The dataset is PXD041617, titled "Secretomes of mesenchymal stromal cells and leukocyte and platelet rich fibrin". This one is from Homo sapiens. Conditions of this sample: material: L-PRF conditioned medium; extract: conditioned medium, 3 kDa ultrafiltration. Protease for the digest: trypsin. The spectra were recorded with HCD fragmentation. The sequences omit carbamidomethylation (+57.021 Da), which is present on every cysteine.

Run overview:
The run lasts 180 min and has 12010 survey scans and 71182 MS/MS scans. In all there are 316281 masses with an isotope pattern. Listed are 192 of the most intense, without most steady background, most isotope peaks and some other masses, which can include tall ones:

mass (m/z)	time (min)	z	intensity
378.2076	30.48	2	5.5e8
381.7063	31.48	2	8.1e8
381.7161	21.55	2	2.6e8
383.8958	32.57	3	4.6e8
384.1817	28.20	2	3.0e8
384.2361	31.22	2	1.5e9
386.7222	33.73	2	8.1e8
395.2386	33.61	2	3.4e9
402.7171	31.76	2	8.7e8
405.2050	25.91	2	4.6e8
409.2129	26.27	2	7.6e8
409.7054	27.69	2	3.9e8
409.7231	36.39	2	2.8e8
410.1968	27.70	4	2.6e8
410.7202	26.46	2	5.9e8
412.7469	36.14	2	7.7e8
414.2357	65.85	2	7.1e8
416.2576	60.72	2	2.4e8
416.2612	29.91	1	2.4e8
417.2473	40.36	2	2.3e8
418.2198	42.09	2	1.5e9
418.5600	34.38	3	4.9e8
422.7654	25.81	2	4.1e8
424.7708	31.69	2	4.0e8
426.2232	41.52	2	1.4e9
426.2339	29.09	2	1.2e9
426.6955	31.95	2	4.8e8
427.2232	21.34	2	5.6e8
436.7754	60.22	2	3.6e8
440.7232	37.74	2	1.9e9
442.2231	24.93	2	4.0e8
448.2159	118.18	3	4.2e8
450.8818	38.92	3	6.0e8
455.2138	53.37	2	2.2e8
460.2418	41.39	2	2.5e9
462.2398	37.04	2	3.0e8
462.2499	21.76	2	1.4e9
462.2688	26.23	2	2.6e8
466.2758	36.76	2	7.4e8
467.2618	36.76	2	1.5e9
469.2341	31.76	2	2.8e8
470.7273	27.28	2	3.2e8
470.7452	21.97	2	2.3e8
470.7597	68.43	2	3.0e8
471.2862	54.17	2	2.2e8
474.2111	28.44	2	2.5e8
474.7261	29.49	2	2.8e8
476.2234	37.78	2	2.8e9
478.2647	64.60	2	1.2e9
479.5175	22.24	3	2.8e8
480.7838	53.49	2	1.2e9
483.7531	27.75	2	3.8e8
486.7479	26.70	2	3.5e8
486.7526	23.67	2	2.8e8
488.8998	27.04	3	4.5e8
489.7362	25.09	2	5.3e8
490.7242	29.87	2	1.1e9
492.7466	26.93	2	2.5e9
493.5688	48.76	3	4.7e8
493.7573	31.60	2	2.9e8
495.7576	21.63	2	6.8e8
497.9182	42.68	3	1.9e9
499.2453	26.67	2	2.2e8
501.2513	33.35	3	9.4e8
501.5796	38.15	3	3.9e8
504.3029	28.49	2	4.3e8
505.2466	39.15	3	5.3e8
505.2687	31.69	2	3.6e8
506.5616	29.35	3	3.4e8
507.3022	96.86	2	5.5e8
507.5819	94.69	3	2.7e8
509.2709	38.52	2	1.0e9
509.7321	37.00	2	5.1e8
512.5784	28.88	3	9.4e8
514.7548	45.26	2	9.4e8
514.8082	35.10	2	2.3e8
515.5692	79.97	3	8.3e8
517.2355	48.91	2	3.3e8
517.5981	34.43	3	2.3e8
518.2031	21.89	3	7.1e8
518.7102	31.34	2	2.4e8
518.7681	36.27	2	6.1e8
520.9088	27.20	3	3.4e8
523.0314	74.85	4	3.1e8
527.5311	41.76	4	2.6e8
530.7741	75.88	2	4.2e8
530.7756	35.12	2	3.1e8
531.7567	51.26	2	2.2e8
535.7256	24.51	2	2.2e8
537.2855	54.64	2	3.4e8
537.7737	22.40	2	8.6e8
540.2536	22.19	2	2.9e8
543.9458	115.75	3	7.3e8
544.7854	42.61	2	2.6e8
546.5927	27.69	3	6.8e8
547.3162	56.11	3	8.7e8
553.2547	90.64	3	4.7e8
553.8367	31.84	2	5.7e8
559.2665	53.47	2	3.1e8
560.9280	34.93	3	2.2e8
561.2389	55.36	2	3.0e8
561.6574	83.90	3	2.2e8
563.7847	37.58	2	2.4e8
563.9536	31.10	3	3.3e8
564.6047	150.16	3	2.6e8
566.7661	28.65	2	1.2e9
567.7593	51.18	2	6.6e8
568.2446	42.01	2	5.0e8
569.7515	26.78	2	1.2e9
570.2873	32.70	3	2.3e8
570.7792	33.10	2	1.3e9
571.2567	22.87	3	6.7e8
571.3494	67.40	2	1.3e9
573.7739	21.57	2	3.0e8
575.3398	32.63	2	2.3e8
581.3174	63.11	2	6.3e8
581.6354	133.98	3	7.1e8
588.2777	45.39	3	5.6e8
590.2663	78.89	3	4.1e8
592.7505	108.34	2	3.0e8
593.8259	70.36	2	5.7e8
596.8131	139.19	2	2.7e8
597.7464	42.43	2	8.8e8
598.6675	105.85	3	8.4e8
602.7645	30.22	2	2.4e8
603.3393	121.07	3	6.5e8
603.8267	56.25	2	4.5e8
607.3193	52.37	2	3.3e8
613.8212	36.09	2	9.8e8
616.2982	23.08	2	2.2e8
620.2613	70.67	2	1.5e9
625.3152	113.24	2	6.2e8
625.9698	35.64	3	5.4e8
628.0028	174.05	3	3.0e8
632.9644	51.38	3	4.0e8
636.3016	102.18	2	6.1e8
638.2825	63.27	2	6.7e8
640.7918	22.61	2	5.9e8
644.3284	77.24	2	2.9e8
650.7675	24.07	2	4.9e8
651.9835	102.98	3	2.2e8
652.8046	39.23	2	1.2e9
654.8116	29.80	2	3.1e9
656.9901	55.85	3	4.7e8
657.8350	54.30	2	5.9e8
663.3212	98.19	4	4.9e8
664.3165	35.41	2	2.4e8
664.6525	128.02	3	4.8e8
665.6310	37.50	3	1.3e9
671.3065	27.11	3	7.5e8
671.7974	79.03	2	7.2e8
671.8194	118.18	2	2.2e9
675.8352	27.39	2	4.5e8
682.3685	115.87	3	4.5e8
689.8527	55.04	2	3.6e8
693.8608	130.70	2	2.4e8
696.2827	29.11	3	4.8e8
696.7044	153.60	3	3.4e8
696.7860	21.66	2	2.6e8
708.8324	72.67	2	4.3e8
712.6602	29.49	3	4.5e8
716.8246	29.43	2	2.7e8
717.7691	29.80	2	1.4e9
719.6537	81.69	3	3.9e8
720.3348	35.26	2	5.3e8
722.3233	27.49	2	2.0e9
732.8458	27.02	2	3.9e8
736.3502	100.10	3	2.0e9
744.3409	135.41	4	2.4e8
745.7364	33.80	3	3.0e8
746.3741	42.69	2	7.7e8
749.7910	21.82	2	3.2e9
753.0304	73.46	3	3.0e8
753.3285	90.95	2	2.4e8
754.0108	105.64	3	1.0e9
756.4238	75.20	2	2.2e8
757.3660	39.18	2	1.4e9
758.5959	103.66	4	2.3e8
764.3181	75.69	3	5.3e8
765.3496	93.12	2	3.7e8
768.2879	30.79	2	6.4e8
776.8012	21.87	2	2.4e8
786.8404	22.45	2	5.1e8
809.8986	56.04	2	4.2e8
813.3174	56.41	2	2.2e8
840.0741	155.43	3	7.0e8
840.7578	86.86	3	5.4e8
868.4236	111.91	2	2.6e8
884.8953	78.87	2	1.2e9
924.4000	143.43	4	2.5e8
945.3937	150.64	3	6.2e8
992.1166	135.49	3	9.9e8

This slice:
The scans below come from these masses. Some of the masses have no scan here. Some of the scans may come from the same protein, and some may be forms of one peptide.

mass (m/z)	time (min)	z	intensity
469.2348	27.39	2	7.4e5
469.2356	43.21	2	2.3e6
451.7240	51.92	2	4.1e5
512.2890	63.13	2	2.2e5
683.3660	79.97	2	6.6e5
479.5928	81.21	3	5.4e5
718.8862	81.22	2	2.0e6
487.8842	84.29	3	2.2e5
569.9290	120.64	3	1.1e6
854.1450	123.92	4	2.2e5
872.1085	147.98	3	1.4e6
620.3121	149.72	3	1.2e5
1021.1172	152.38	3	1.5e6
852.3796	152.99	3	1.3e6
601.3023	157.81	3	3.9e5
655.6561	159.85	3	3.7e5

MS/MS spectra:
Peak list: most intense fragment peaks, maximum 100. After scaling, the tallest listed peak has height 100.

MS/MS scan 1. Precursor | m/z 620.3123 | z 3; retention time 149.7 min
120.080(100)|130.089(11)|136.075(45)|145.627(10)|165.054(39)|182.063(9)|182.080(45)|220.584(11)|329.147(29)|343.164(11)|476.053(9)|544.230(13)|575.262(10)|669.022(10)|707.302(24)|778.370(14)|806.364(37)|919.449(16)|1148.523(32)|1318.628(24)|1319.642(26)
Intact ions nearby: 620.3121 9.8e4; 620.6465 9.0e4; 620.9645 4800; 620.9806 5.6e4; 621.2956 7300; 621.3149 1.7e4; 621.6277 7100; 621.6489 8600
Matched peaks: 120.08: imm. F, 136.08: imm. Y, 182.08: y1+, 806.36: b6+, 1148.52: b9+, 329.15: y2+, 1319.64: b11+ isotope, 1318.63: b11+, 707.30: b5+, 919.45: b7+, 778.37: a6+, 544.23: b4+
Assignment: EREEYVLNDIGVIFY - confident, 99%

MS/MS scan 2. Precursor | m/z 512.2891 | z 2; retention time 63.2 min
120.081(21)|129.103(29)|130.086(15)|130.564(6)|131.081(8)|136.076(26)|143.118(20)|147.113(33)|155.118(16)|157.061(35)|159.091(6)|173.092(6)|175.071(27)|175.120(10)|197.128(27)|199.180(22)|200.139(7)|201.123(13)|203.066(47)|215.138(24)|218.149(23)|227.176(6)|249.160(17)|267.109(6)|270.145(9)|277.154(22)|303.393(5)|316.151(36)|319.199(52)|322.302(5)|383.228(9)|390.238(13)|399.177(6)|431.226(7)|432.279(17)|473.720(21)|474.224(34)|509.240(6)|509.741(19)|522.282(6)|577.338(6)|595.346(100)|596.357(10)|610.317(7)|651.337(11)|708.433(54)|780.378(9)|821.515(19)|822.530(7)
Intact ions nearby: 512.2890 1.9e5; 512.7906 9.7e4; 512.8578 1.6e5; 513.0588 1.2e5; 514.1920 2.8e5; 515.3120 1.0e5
Matched peaks: 595.35: y5+, 708.43: y6+, 319.20: y3+, 203.07: b2+, 316.15: b3+, 147.11: y1+, 129.10: y1-H2O+, 197.13: internal IT-H2O, 175.07: a2+, 136.08: imm. Y, 215.14: internal IT, 218.15: y2+, 277.15: internal IY, 199.18: internal LI-CO, 821.52: y7+, 432.28: y4+, 249.16: internal IY-CO, 130.09: y1-NH3+, 201.12: y2-NH3+, 390.24: internal LIY, 200.14: y2-H2O+, 173.09: internal TA, 227.18: internal LI, 577.34: y5-H2O+
Assignment: SDLIYITAK - confident, 99%

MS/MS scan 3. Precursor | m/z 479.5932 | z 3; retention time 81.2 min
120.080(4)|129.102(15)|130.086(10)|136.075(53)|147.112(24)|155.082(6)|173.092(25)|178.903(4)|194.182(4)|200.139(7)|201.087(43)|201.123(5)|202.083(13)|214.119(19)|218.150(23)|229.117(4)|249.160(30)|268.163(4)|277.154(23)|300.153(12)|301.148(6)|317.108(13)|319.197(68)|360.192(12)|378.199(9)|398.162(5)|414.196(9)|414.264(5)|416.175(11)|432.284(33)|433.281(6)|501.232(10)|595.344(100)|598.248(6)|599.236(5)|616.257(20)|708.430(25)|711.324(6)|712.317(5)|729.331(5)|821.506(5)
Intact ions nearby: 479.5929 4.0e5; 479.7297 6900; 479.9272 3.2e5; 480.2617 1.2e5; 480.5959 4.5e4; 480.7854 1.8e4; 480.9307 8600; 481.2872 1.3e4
Compared with scan 2, this peptide measures about 413.19 Da heavier. Shared peaks include that scan's y1+, y2+, y3+, y4+, y5+, y6+ and y7+. Shifted by that mass: that scan's b2+ to 616.26 (b6+ here), b3+ to 729.33 (b7+ here).
Matched peaks: 595.34: y5+, 319.20: y3+, 136.08: imm. Y, 201.09: b2+, 432.28: y4+, 249.16: internal IY-CO, 708.43: y6+, 173.09: a2+, 147.11: y1+, 277.15: internal IY, 218.15: y2+, 616.26: b6+, 214.12: internal VN, 129.10: y1-H2O+, 317.11: internal NSD, 202.08: internal NS, 360.19: internal YIT-H2O, 300.15: b3+, 416.18: internal VNSD, 130.09: y1-NH3+, 501.23: b5+, 378.20: internal YIT, 414.20: b4+, 200.14: y2-H2O+, 711.32: b7-H2O+, 598.25: b6-H2O+, 301.15: internal VNS, 712.32: b7-NH3+, 821.51: y7+, 599.24: b6-NH3+, 729.33: b7+, 201.12: y2-NH3+, 414.26: y4-H2O+, 229.12: internal EV
Assignment: AEVNSDLIYITAK - confident, 99%

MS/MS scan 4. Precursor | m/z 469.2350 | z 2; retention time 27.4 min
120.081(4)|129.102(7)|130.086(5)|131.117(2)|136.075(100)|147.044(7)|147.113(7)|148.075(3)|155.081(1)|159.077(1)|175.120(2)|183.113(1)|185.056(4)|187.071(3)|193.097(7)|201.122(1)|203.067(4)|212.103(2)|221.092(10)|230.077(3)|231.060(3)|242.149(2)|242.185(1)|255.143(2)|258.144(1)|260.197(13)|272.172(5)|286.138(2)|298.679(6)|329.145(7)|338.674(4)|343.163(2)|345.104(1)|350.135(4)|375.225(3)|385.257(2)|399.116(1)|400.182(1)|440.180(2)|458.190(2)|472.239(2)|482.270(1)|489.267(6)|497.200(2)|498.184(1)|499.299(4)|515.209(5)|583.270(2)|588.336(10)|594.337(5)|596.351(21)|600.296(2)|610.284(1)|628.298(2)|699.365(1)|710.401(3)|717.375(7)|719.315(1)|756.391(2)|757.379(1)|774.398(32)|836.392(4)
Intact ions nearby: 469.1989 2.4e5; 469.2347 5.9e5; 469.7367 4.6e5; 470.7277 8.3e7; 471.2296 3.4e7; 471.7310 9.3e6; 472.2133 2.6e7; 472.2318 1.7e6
Matched peaks: 136.08: imm. Y, 774.40: y7+, 260.20: y2+, 588.34: y5+, 221.09: b2+, 147.11: y1+, 329.15: internal VND, 193.10: a2+, 129.10: y1-H2O+, 717.38: y6+, 489.27: y4+, 130.09: y1-NH3+, 350.14: b3+, 375.23: y3+, 230.08: internal ND, 187.07: internal GE, 286.14: internal GEV, 458.19: internal EVND, 343.16: internal EVN, 756.39: y7-H2O+, 472.24: y4-NH3+, 699.37: y6-H2O+, 159.08: internal GE-CO, 757.38: y7-NH3+, 400.18: internal GEVN, 242.19: y2-H2O+
Assignment: YGEVNDIK - confident, 99%

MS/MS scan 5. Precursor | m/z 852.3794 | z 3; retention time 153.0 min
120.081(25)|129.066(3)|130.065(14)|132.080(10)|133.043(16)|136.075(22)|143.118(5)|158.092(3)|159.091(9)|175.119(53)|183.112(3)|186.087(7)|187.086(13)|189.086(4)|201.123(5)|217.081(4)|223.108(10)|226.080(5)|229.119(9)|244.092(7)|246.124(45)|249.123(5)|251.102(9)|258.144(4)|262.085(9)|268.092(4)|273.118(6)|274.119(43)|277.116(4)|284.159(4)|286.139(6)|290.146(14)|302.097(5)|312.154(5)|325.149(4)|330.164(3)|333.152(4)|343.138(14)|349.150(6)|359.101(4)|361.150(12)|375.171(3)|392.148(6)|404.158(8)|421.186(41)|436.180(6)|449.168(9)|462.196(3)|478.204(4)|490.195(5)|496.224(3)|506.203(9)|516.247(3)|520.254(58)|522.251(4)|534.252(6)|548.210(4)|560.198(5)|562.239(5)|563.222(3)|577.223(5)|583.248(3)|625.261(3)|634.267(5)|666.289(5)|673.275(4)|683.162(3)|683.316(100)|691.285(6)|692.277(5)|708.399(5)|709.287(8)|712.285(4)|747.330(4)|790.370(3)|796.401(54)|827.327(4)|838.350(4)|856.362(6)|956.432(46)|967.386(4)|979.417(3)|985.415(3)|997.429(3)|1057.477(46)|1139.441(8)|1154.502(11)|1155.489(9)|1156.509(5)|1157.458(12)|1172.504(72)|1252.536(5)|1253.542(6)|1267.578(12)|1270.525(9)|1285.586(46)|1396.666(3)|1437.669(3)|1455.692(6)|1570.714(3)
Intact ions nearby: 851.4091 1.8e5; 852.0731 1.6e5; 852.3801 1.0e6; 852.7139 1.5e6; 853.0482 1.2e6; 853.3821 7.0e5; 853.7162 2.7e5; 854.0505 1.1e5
Matched peaks: 683.32: y5+, 1172.50: y9+, 520.25: y4+, 796.40: y6+, 175.12: y1+, 1057.48: y8+, 1285.59: y10+, 956.43: y7+, 246.12: a2+, 274.12: b2+, 421.19: y3+, 120.08: imm. F, 136.08: imm. Y, 133.04: imm. C(cam), 343.14: b3-H2O+, 290.15: y2+, 1157.46: b10+, 361.15: b3+, 1267.58: y10-H2O+, 1154.50: y9-H2O+, 223.11: internal SY-CO, 1155.49: y9-NH3+, 1270.53: b11+, 229.12: internal LD, 159.09: imm. W, 449.17: internal FEDG, 262.09: internal TC, 251.10: internal SY, 506.20: b4-H2O+, 404.16: y3-NH3+, 709.29: b6+, 1139.44: b10-H2O+, 186.09: internal GQ, 436.18: internal SYGQ, 856.36: b7+, 691.29: b6-H2O+, 1455.69: y12+, 1253.54: b11-H2O+ isotope, 349.15: internal YGQ, 273.12: y2-NH3+, 286.14: internal DGI, 1252.54: b11-H2O+, 302.10: internal EDG, 490.20: internal LDTC, 201.12: internal LD-CO, 249.12: internal FE-CO, 312.15: internal LDT-H2O, 666.29: y5-NH3+, 277.12: internal FE, 333.15: a3+, 838.35: b7-H2O+, 967.39: b8-H2O+, 217.08: internal DT, 189.09: internal DT-CO, 375.17: internal TCL, 1570.71: y13+, 563.22: b5-H2O+, 158.09: y1-NH3+, 1437.67: y12-H2O+, 330.16: internal LDT, 462.20: internal GQFE
Assignment: SWSYGQFEDGILDTCLYVMDR - confident, 99%

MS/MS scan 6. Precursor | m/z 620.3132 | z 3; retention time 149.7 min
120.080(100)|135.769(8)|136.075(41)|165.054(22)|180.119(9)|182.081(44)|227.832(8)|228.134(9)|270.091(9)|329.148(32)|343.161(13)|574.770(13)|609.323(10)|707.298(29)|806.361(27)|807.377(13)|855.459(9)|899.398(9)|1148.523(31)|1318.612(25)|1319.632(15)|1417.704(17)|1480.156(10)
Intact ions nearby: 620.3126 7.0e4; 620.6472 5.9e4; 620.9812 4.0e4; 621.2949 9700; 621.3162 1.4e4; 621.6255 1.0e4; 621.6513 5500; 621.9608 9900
Same precursor as scan 1 and at about the same time. The peaks in common include that scan's b5+, b6+, b9+, b11+, y1+ and y2+.
Matched peaks: 120.08: imm. F, 182.08: y1+, 136.08: imm. Y, 329.15: y2+, 1148.52: b9+, 707.30: b5+, 806.36: b6+, 1318.61: b11+, 1417.70: b12+, 343.16: internal LND, 574.77: b9++, 228.13: internal LN
Assignment: EREEYVLNDIGVIFY - confident, 99%

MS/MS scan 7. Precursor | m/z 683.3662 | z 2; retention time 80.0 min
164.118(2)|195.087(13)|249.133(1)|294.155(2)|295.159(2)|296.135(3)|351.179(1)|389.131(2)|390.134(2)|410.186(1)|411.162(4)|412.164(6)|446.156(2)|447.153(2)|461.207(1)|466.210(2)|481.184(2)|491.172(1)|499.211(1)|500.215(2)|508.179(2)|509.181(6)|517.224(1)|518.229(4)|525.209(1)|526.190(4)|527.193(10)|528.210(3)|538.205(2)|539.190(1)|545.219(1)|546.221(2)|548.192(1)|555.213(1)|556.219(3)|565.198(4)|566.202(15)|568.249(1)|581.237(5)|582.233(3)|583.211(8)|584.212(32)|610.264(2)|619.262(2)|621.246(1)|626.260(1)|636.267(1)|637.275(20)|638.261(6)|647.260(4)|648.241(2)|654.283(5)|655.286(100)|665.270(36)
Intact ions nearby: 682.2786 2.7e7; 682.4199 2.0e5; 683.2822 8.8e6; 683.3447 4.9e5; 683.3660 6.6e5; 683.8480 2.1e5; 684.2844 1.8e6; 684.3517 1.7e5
Matched peaks: 517.22: a5+, 545.22: b5+
Assignment: EVNSDLIYITAK - unlikely, 35%

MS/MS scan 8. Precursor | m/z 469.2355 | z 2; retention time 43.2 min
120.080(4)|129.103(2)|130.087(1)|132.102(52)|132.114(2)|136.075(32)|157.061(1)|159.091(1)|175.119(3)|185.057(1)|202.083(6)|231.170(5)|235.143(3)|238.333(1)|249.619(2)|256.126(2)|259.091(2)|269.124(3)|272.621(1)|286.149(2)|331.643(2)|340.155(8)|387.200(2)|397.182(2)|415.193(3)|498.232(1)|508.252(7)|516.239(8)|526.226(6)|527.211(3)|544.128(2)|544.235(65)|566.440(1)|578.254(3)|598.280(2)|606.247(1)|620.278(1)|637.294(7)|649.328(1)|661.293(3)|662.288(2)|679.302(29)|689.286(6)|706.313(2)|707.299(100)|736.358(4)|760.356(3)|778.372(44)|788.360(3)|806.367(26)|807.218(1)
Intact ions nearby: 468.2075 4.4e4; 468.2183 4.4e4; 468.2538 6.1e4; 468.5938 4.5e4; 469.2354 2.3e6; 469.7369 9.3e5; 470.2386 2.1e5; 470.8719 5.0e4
Compared with scan 1, this peptide measures about 921.46 Da lighter. The peaks in common include scan 1's b4+, b5+ and b6+.
Matched peaks: 707.30: b5+, 544.24: b4+, 132.10: y1+, 778.37: a6+, 136.08: imm. Y, 679.30: a5+, 806.37: b6+, 516.24: a4+, 689.29: b5-H2O+, 526.23: b4-H2O+, 231.17: y2+, 415.19: b3+, 269.12: b2-NH3+, 578.25: internal REEY, 788.36: b6-H2O+, 527.21: b4-NH3+, 286.15: b2+, 397.18: b3-H2O+, 259.09: internal EE, 387.20: a3+, 272.62: b4++
Assignment: EREEYVL - confident, 98%

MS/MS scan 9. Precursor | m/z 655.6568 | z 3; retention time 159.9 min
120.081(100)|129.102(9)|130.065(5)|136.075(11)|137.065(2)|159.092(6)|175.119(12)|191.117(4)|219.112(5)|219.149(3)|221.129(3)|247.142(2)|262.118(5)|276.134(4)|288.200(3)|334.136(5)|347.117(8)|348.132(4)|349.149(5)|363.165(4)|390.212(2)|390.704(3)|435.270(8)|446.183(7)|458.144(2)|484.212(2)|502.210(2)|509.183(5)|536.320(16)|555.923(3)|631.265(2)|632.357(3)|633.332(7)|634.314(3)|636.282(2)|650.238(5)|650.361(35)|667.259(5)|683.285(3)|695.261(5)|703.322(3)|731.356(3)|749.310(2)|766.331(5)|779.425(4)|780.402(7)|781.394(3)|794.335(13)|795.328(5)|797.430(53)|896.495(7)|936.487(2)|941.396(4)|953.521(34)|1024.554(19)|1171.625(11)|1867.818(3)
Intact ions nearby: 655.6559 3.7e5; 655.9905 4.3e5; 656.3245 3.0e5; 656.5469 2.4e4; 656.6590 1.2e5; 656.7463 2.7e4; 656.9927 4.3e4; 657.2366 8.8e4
Matched peaks: 120.08: imm. F, 797.43: y6+, 650.36: y5+, 953.52: y8+, 1024.55: y9+, 536.32: y4+, 794.34: b6+, 175.12: y1+, 1171.63: y10+, 136.08: imm. Y, 435.27: y3+, 347.12: internal CW, 446.18: internal CWV, 896.50: y7+, 780.40: y6-NH3+, 633.33: y5-NH3+, 159.09: imm. W, 509.18: b4+, 219.11: internal FA, 766.33: a6+, 349.15: b3+, 695.26: b5+, 262.12: internal FN, 779.43: y6-H2O+, 363.17: internal FNT, 276.13: internal FAG, 941.40: b7+, 191.12: internal FA-CO, 219.15: internal VF-CO, 288.20: y2+, 632.36: y5-H2O+, 390.70: y6-NH3++, 936.49: y8-NH3+, 390.21: y6-H2O++, 247.14: internal VF
Assignment: YGQCWVFAGVFNTFLR - confident, 99%

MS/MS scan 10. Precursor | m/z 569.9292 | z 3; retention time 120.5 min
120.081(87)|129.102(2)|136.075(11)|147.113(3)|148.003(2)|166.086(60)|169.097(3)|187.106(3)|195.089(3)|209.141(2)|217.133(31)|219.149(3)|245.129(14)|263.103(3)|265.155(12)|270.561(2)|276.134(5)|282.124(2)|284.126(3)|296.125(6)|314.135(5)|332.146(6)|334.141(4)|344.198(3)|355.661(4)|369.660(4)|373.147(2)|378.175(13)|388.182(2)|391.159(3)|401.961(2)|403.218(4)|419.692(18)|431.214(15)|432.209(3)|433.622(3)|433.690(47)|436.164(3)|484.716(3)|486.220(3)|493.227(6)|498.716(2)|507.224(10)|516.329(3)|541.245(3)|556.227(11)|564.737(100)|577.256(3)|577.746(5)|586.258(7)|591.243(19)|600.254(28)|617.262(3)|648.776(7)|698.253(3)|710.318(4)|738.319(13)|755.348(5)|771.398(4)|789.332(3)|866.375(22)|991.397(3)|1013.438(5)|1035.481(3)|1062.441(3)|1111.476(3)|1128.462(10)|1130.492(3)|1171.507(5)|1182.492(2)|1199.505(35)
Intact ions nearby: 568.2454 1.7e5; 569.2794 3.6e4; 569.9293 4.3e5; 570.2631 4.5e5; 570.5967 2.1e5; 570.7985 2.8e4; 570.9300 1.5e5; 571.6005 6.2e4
Matched peaks: 564.74: b9++, 120.08: imm. F, 166.09: y1+, 433.69: b7++, 1199.51: b10+, 217.13: internal PF-CO, 600.25: b10++, 866.38: b7+, 591.24: b5+, 431.21: b4+, 245.13: internal PF, 738.32: b6+, 265.16: y2+, 556.23: b9-NH3++, 1128.46: b9+, 507.22: b8++, 648.78: b11++, 332.15: b3+, 296.13: b5++, 314.14: b3-H2O+, 276.13: internal FQ, 1013.44: b8+, 1171.51: a10+, 403.22: a4+, 710.32: a6+, 369.66: b6++, 334.14: internal FDA, 169.10: internal AP, 263.10: internal FD, 344.20: internal PFV, 284.13: internal DAP, 436.16: internal CFQ, 195.09: b2+, 391.16: internal QFD, 1182.49: b10-NH3+, 498.72: b8-NH3++
Assignment: HGHVCFQFDAPFVF - confident, 99%

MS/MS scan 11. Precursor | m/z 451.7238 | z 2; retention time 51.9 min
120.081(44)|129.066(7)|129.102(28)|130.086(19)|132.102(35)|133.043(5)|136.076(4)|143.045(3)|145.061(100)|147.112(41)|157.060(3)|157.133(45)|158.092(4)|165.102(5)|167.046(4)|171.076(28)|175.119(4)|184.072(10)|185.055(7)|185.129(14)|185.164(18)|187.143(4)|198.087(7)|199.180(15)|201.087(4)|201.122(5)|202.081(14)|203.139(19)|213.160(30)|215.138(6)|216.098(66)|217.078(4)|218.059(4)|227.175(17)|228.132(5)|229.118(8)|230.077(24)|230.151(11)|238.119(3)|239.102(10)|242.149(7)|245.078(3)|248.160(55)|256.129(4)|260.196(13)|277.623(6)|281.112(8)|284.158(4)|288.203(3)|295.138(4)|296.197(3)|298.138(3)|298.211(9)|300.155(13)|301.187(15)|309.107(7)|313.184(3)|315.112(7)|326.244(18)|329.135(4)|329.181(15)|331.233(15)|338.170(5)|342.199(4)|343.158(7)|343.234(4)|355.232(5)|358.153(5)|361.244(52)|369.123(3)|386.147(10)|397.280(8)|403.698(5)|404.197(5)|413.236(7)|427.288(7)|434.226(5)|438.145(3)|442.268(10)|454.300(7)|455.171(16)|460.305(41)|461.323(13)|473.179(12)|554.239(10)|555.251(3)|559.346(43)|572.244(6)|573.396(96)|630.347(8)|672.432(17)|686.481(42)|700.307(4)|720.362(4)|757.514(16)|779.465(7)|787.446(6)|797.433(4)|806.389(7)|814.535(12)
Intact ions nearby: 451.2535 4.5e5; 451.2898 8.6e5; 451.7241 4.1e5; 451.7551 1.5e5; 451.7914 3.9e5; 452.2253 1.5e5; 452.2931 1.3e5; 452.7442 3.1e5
Matched peaks: 132.10: y1+, 203.14: y2+, 455.17: b5-H2O+, 185.13: y2-H2O+, 473.18: b5+, 554.24: b6-H2O+, 386.15: b4+, 315.11: b3+, 413.24: y4-NH3+, 572.24: b6+, 358.15: a4+, 133.04: a1+, 218.06: b2+, 700.31: b7+
Assignment: CGPASVQAI - probable, 90%

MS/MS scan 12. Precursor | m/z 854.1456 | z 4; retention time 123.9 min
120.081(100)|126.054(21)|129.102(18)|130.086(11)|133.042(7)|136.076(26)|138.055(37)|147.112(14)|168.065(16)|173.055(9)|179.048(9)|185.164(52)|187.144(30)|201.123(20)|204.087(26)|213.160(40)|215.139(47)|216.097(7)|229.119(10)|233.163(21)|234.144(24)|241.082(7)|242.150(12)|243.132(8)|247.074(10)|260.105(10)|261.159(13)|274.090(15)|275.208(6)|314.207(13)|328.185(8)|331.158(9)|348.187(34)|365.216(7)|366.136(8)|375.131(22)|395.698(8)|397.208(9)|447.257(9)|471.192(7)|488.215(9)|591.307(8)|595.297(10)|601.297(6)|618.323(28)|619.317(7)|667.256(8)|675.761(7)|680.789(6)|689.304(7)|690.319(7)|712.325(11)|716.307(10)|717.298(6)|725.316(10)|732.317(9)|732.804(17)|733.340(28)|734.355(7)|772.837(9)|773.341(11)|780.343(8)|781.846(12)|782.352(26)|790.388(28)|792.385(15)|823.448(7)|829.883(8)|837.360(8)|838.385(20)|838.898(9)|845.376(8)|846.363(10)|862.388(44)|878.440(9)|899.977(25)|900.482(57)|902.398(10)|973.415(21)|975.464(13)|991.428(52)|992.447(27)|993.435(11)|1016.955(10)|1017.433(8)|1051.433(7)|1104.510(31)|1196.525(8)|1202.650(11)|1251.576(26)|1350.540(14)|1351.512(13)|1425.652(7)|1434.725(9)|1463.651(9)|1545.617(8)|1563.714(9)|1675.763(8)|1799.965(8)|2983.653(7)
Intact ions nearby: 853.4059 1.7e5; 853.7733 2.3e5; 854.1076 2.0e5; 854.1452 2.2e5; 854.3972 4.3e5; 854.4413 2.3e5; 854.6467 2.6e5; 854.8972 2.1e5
Matched peaks: 120.08: imm. F, 991.43: y9+, 185.16: a2+, 215.14: internal LE-CO, 862.39: y8+, 213.16: b2+, 348.19: y3+, 1104.51: y10+, 733.34: y7+, 618.32: y6+, 1251.58: y11+, 136.08: imm. Y, 234.14: y2+, 375.13: internal QMD, 233.16: internal IF-CO, 973.42: y9-H2O+, 838.39: b15++, 201.12: internal VT, 129.10: y1-H2O+, 147.11: y1+, 314.21: b3+, 261.16: internal IF, 781.85: b14++, 242.15: internal LQ, 773.34: b14-NH3++, 130.09: y1-NH3+, 260.11: internal QM, 247.07: internal MD, 229.12: internal DI, 488.22: internal LQMD, 878.44: b8-H2O+, 772.84: b14-H2O++, 331.16: y3-NH3+, 173.06: internal DG, 447.26: y4+, 1675.76: b15+, 243.13: internal LE, 829.88: b15-NH3++, 591.31: b5+, 689.30: b12++, 216.10: internal TN, 601.30: y6-NH3+, 680.79: b12-NH3++
Assignment: IVTNYFSAHDNDANLQMDIFLEEDGNVNSK - confident, 99%

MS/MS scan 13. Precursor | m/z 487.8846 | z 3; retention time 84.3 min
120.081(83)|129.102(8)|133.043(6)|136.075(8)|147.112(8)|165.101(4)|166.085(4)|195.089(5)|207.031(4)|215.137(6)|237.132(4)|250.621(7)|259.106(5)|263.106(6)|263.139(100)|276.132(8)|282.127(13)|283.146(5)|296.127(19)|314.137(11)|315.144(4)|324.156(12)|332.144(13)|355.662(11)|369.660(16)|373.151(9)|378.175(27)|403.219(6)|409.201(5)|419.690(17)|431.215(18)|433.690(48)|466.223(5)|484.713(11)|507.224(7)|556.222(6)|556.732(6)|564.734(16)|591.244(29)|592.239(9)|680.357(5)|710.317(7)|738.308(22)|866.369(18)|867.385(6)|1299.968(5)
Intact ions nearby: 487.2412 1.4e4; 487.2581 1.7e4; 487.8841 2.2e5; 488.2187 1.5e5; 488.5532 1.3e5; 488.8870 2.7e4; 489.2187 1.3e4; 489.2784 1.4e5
Compared with scan 10, the neutral mass is about 246.13 Da lighter. Shared peaks include scan 10's b5++, b6+, b6++, b7+, b7++, b8++, b9++ and y1+.
Matched peaks: 263.14: y2+, 120.08: imm. F, 433.69: b7++, 591.24: b5+, 738.31: b6+, 296.13: b5++, 431.22: b4+, 866.37: b7+, 369.66: b6++, 564.73: b9++, 332.14: b3+, 314.14: b3-H2O+, 276.13: internal FQ, 507.22: b8++, 710.32: a6+, 403.22: a4+, 556.22: b9-NH3++, 133.04: imm. C(cam), 195.09: b2+, 166.09: y1+, 237.13: internal HV
Assignment: HGHVCFQFDAPF - confident, 99%

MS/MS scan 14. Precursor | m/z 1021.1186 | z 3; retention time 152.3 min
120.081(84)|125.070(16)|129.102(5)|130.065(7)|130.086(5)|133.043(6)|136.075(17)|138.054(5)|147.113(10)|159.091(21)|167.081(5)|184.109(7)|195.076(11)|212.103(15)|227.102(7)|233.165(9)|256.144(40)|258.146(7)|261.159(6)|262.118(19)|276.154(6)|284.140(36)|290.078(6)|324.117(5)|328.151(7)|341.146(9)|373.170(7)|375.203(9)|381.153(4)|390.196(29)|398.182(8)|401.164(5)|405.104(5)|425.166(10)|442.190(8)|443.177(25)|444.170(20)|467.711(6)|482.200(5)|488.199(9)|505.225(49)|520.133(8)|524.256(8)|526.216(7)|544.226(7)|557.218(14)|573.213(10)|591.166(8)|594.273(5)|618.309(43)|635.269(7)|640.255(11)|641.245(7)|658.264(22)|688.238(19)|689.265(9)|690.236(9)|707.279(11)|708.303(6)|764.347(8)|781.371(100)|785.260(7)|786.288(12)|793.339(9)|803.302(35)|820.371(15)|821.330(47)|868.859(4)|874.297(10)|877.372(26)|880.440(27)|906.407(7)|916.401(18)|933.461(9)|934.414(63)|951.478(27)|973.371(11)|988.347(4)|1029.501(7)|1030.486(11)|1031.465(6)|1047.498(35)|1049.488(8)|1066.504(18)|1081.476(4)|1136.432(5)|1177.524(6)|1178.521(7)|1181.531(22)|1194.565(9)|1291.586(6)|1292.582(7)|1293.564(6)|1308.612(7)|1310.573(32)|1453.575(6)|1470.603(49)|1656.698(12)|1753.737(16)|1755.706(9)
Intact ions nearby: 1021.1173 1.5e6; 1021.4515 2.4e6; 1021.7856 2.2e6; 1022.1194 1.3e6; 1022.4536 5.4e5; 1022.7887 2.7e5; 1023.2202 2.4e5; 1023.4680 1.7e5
Matched peaks: 781.37: y6+, 120.08: imm. F, 934.41: b8+, 505.23: y4+, 1470.60: y12+, 821.33: b7+, 618.31: y5+, 256.14: internal PW-CO, 284.14: internal PW, 1047.50: b9+, 1310.57: y11+, 390.20: y3+, 880.44: y7+, 951.48: y8+, 877.37: y14++, 443.18: internal PETD, 1181.53: y10+, 658.26: b6+, 159.09: imm. W, 444.17: internal PWC, 262.12: internal FN, 688.24: internal PWCED, 916.40: b8-H2O+, 1066.50: y9+, 136.08: imm. Y, 1753.74: y14+, 212.10: b2+, 557.22: b5+, 640.26: b6-H2O+, 195.08: b2-NH3+, 425.17: b4-NH3+, 147.11: y1+, 573.21: internal PWCE, 488.20: y4-NH3+, 375.20: internal LFN, 793.34: a7+, 341.15: b3+, 1194.57: b10+, 933.46: y8-H2O+, 233.17: internal LF-CO, 442.19: b4+, 520.13: internal CEDD, 398.18: internal NPW, 764.35: y6-NH3+, 328.15: internal PET, 544.23: internal PETDT, 258.15: y2-H2O+, 227.10: internal PE, 1292.58: b11-NH3+ isotope, 1308.61: b11+, 373.17: y3-NH3+, 641.25: b6-NH3+, 184.11: a2+, 276.15: y2+, 1453.58: y12-NH3+, 261.16: internal LF, 1291.59: b11-NH3+, 133.04: imm. C(cam), 290.08: internal CE, 129.10: y1-H2O+, 405.10: internal CED, 324.12: b3-NH3+, 130.09: y1-NH3+, 401.16: internal DDAV, 868.86: y14-NH3++
Assignment: NPETDTYILFNPWCEDDAVYLDNEK - confident, 99%

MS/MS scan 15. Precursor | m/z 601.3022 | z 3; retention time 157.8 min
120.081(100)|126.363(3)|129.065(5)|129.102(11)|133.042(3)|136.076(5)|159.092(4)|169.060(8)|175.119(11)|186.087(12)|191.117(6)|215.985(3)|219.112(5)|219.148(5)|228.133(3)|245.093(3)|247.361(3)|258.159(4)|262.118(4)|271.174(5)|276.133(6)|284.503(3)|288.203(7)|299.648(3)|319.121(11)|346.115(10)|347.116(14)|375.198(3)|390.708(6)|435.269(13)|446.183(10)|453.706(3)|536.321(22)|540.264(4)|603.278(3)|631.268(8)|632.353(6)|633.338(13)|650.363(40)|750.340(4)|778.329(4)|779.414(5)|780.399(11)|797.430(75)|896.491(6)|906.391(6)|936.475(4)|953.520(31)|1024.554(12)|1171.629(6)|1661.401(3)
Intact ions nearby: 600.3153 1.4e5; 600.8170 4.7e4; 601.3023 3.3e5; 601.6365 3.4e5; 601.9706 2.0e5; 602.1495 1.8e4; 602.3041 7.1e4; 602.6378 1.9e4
Compared with scan 9, this peptide measures about 163.06 Da lighter. Shared peaks include that scan's y3+, y4+, y5+, y6+, y7+, y8+, y9+ and y10+. Moved by the same mass: scan 9's b3+ to 186.09 (b2+ here), b4+ to 346.12 (b3+ here), b6+ to 631.27 (b5+ here), b7+ to 778.33 (b6+ here).
Matched peaks: 120.08: imm. F, 797.43: y6+, 650.36: y5+, 953.52: y8+, 536.32: y4+, 347.12: internal CW, 633.34: y5-NH3+, 435.27: y3+, 186.09: b2+, 1024.55: y9+, 175.12: y1+, 780.40: y6-NH3+, 319.12: internal CW-CO, 446.18: internal CWV, 346.12: b3+, 169.06: b2-NH3+, 631.27: b5+, 288.20: y2+, 896.49: y7+, 1171.63: y10+, 191.12: internal FA-CO, 632.35: y5-H2O+, 906.39: b8+, 276.13: internal FAG, 390.71: y6-NH3++, 271.17: y2-NH3+, 129.07: internal AG, 779.41: y6-H2O+, 219.11: internal FA, 778.33: b6+, 262.12: internal FN, 750.34: a6+, 159.09: imm. W, 133.04: imm. C(cam), 228.13: internal AGV
Assignment: GQCWVFAGVFNTFLR - confident, 99%

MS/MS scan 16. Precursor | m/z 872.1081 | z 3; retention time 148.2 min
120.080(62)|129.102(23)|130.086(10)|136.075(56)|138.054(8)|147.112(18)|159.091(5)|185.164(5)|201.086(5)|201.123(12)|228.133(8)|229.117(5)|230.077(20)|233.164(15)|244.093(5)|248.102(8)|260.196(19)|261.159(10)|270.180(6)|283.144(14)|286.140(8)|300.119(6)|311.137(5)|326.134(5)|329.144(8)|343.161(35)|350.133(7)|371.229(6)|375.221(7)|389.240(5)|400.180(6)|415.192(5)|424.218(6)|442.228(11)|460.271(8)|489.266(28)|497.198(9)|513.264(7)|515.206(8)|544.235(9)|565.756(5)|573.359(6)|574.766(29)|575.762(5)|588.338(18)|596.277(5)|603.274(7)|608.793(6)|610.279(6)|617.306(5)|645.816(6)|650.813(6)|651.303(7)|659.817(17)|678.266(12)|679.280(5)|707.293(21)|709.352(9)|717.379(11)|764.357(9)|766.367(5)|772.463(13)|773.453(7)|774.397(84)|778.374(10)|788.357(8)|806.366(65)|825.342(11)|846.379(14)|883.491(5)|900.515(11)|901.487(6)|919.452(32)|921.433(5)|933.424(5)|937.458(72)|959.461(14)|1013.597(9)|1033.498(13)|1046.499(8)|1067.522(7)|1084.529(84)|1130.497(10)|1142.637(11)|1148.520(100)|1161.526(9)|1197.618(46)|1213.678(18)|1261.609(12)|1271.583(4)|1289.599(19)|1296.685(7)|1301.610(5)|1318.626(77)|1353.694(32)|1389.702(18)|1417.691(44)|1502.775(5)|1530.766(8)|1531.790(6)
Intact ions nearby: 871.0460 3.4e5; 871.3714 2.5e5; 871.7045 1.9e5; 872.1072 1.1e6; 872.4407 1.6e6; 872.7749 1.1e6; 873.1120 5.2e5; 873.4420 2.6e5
Against scan 6, the neutral mass is about 755.38 Da heavier. Shared peaks include that scan's b5+, b6+, b9+, b9++, b11+ and b12+. Shifted by that mass: that scan's y1+ to 937.46 (y8+ here), y2+ to 1084.53 (y9+ here).
Matched peaks: 1148.52: b9+, 1084.53: y9+, 774.40: y7+, 1318.63: b11+, 937.46: y8+, 806.37: b6+, 120.08: imm. F, 136.08: imm. Y, 1197.62: y10+, 1417.69: b12+, 343.16: internal LND, 919.45: b7+, 1353.69: y12+, 574.77: b9++, 489.27: y4+, 129.10: y1-H2O+, 707.29: b5+, 230.08: internal ND, 260.20: y2+, 588.34: y5+, 1389.70: a12+, 147.11: y1+, 659.82: b11++, 233.16: internal IF-CO, 283.14: internal FY-CO, 1033.50: b8+, 201.12: internal DI-CO, 1261.61: b10+, 442.23: internal VLND, 717.38: y6+, 778.37: a6+, 130.09: y1-NH3+, 1130.50: b9-H2O+, 261.16: internal IF, 497.20: internal FYGE, 709.35: b12++, 544.24: b4+, 1530.77: b13+, 329.14: internal VND, 286.14: internal DIG, 228.13: internal LN, 788.36: b6-H2O+, 651.30: b11-NH3++, 375.22: y3+, 350.13: internal YGE, 1296.69: y11+, 270.18: internal IGV, 400.18: internal NDIG, 650.81: b11-H2O++, 229.12: internal DI, 1301.61: b11-NH3+, 311.14: internal FY, 415.19: b3+, 1502.78: a13+, 565.76: b9-H2O++
Assignment: EREEYVLNDIGVIFYGEVNDIK - confident, 99%
Likely co-fragmented peptide: KLEGDSTDLSDQIAELQAQIAELK, charge 3, m/z 872.45; its peaks: 371.23: b3+, 389.24: y3+, 573.36: y5+, 846.38: b8+, 900.52: y8+, 959.46: b9+, 1013.60: y9+, 1046.50: b10+, 1142.64: y10+, 1161.53: b11+, 1213.68: y11+

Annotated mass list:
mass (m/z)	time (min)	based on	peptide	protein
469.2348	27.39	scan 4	YGEVNDIK	F13A1
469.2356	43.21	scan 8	EREEYVL	F13A1 (or a close relative)
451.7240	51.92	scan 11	CGPASVQAI	F13A1
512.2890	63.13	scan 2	SDLIYITAK	F13A1
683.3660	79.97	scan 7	EVNSDLIYITAK (only a guess)	F13A1, if the peptide is right
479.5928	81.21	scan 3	AEVNSDLIYITAK	F13A1
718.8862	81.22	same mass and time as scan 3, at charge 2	AEVNSDLIYITAK	F13A1
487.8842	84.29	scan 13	HGHVCFQFDAPF	F13A1
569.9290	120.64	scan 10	HGHVCFQFDAPFVF	F13A1
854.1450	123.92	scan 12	IVTNYFSAHDNDANLQMDIFLEEDGNVNSK	F13A1
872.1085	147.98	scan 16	EREEYVLNDIGVIFYGEVNDIK	F13A1
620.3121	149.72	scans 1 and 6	EREEYVLNDIGVIFY	F13A1
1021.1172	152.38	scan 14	NPETDTYILFNPWCEDDAVYLDNEK	F13A1
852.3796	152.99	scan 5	SWSYGQFEDGILDTCLYVMDR	F13A1
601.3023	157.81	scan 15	GQCWVFAGVFNTFLR	F13A1
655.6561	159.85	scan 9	YGQCWVFAGVFNTFLR	F13A1

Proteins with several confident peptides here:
- Scans 1, 2, 3, 4, 5, 6, 8, 9, 10, 11, 12, 13, 14, 15 and 16: 14 peptides of Coagulation factor XIII A chain (F13A1, P00488). These scans cover residues 176-222, 225-245, 312-327, 335-364, 410-418 and 420-446 of its 732 residues. 1 of the peptides could also come from a close relative. Scan 7 may belong here too.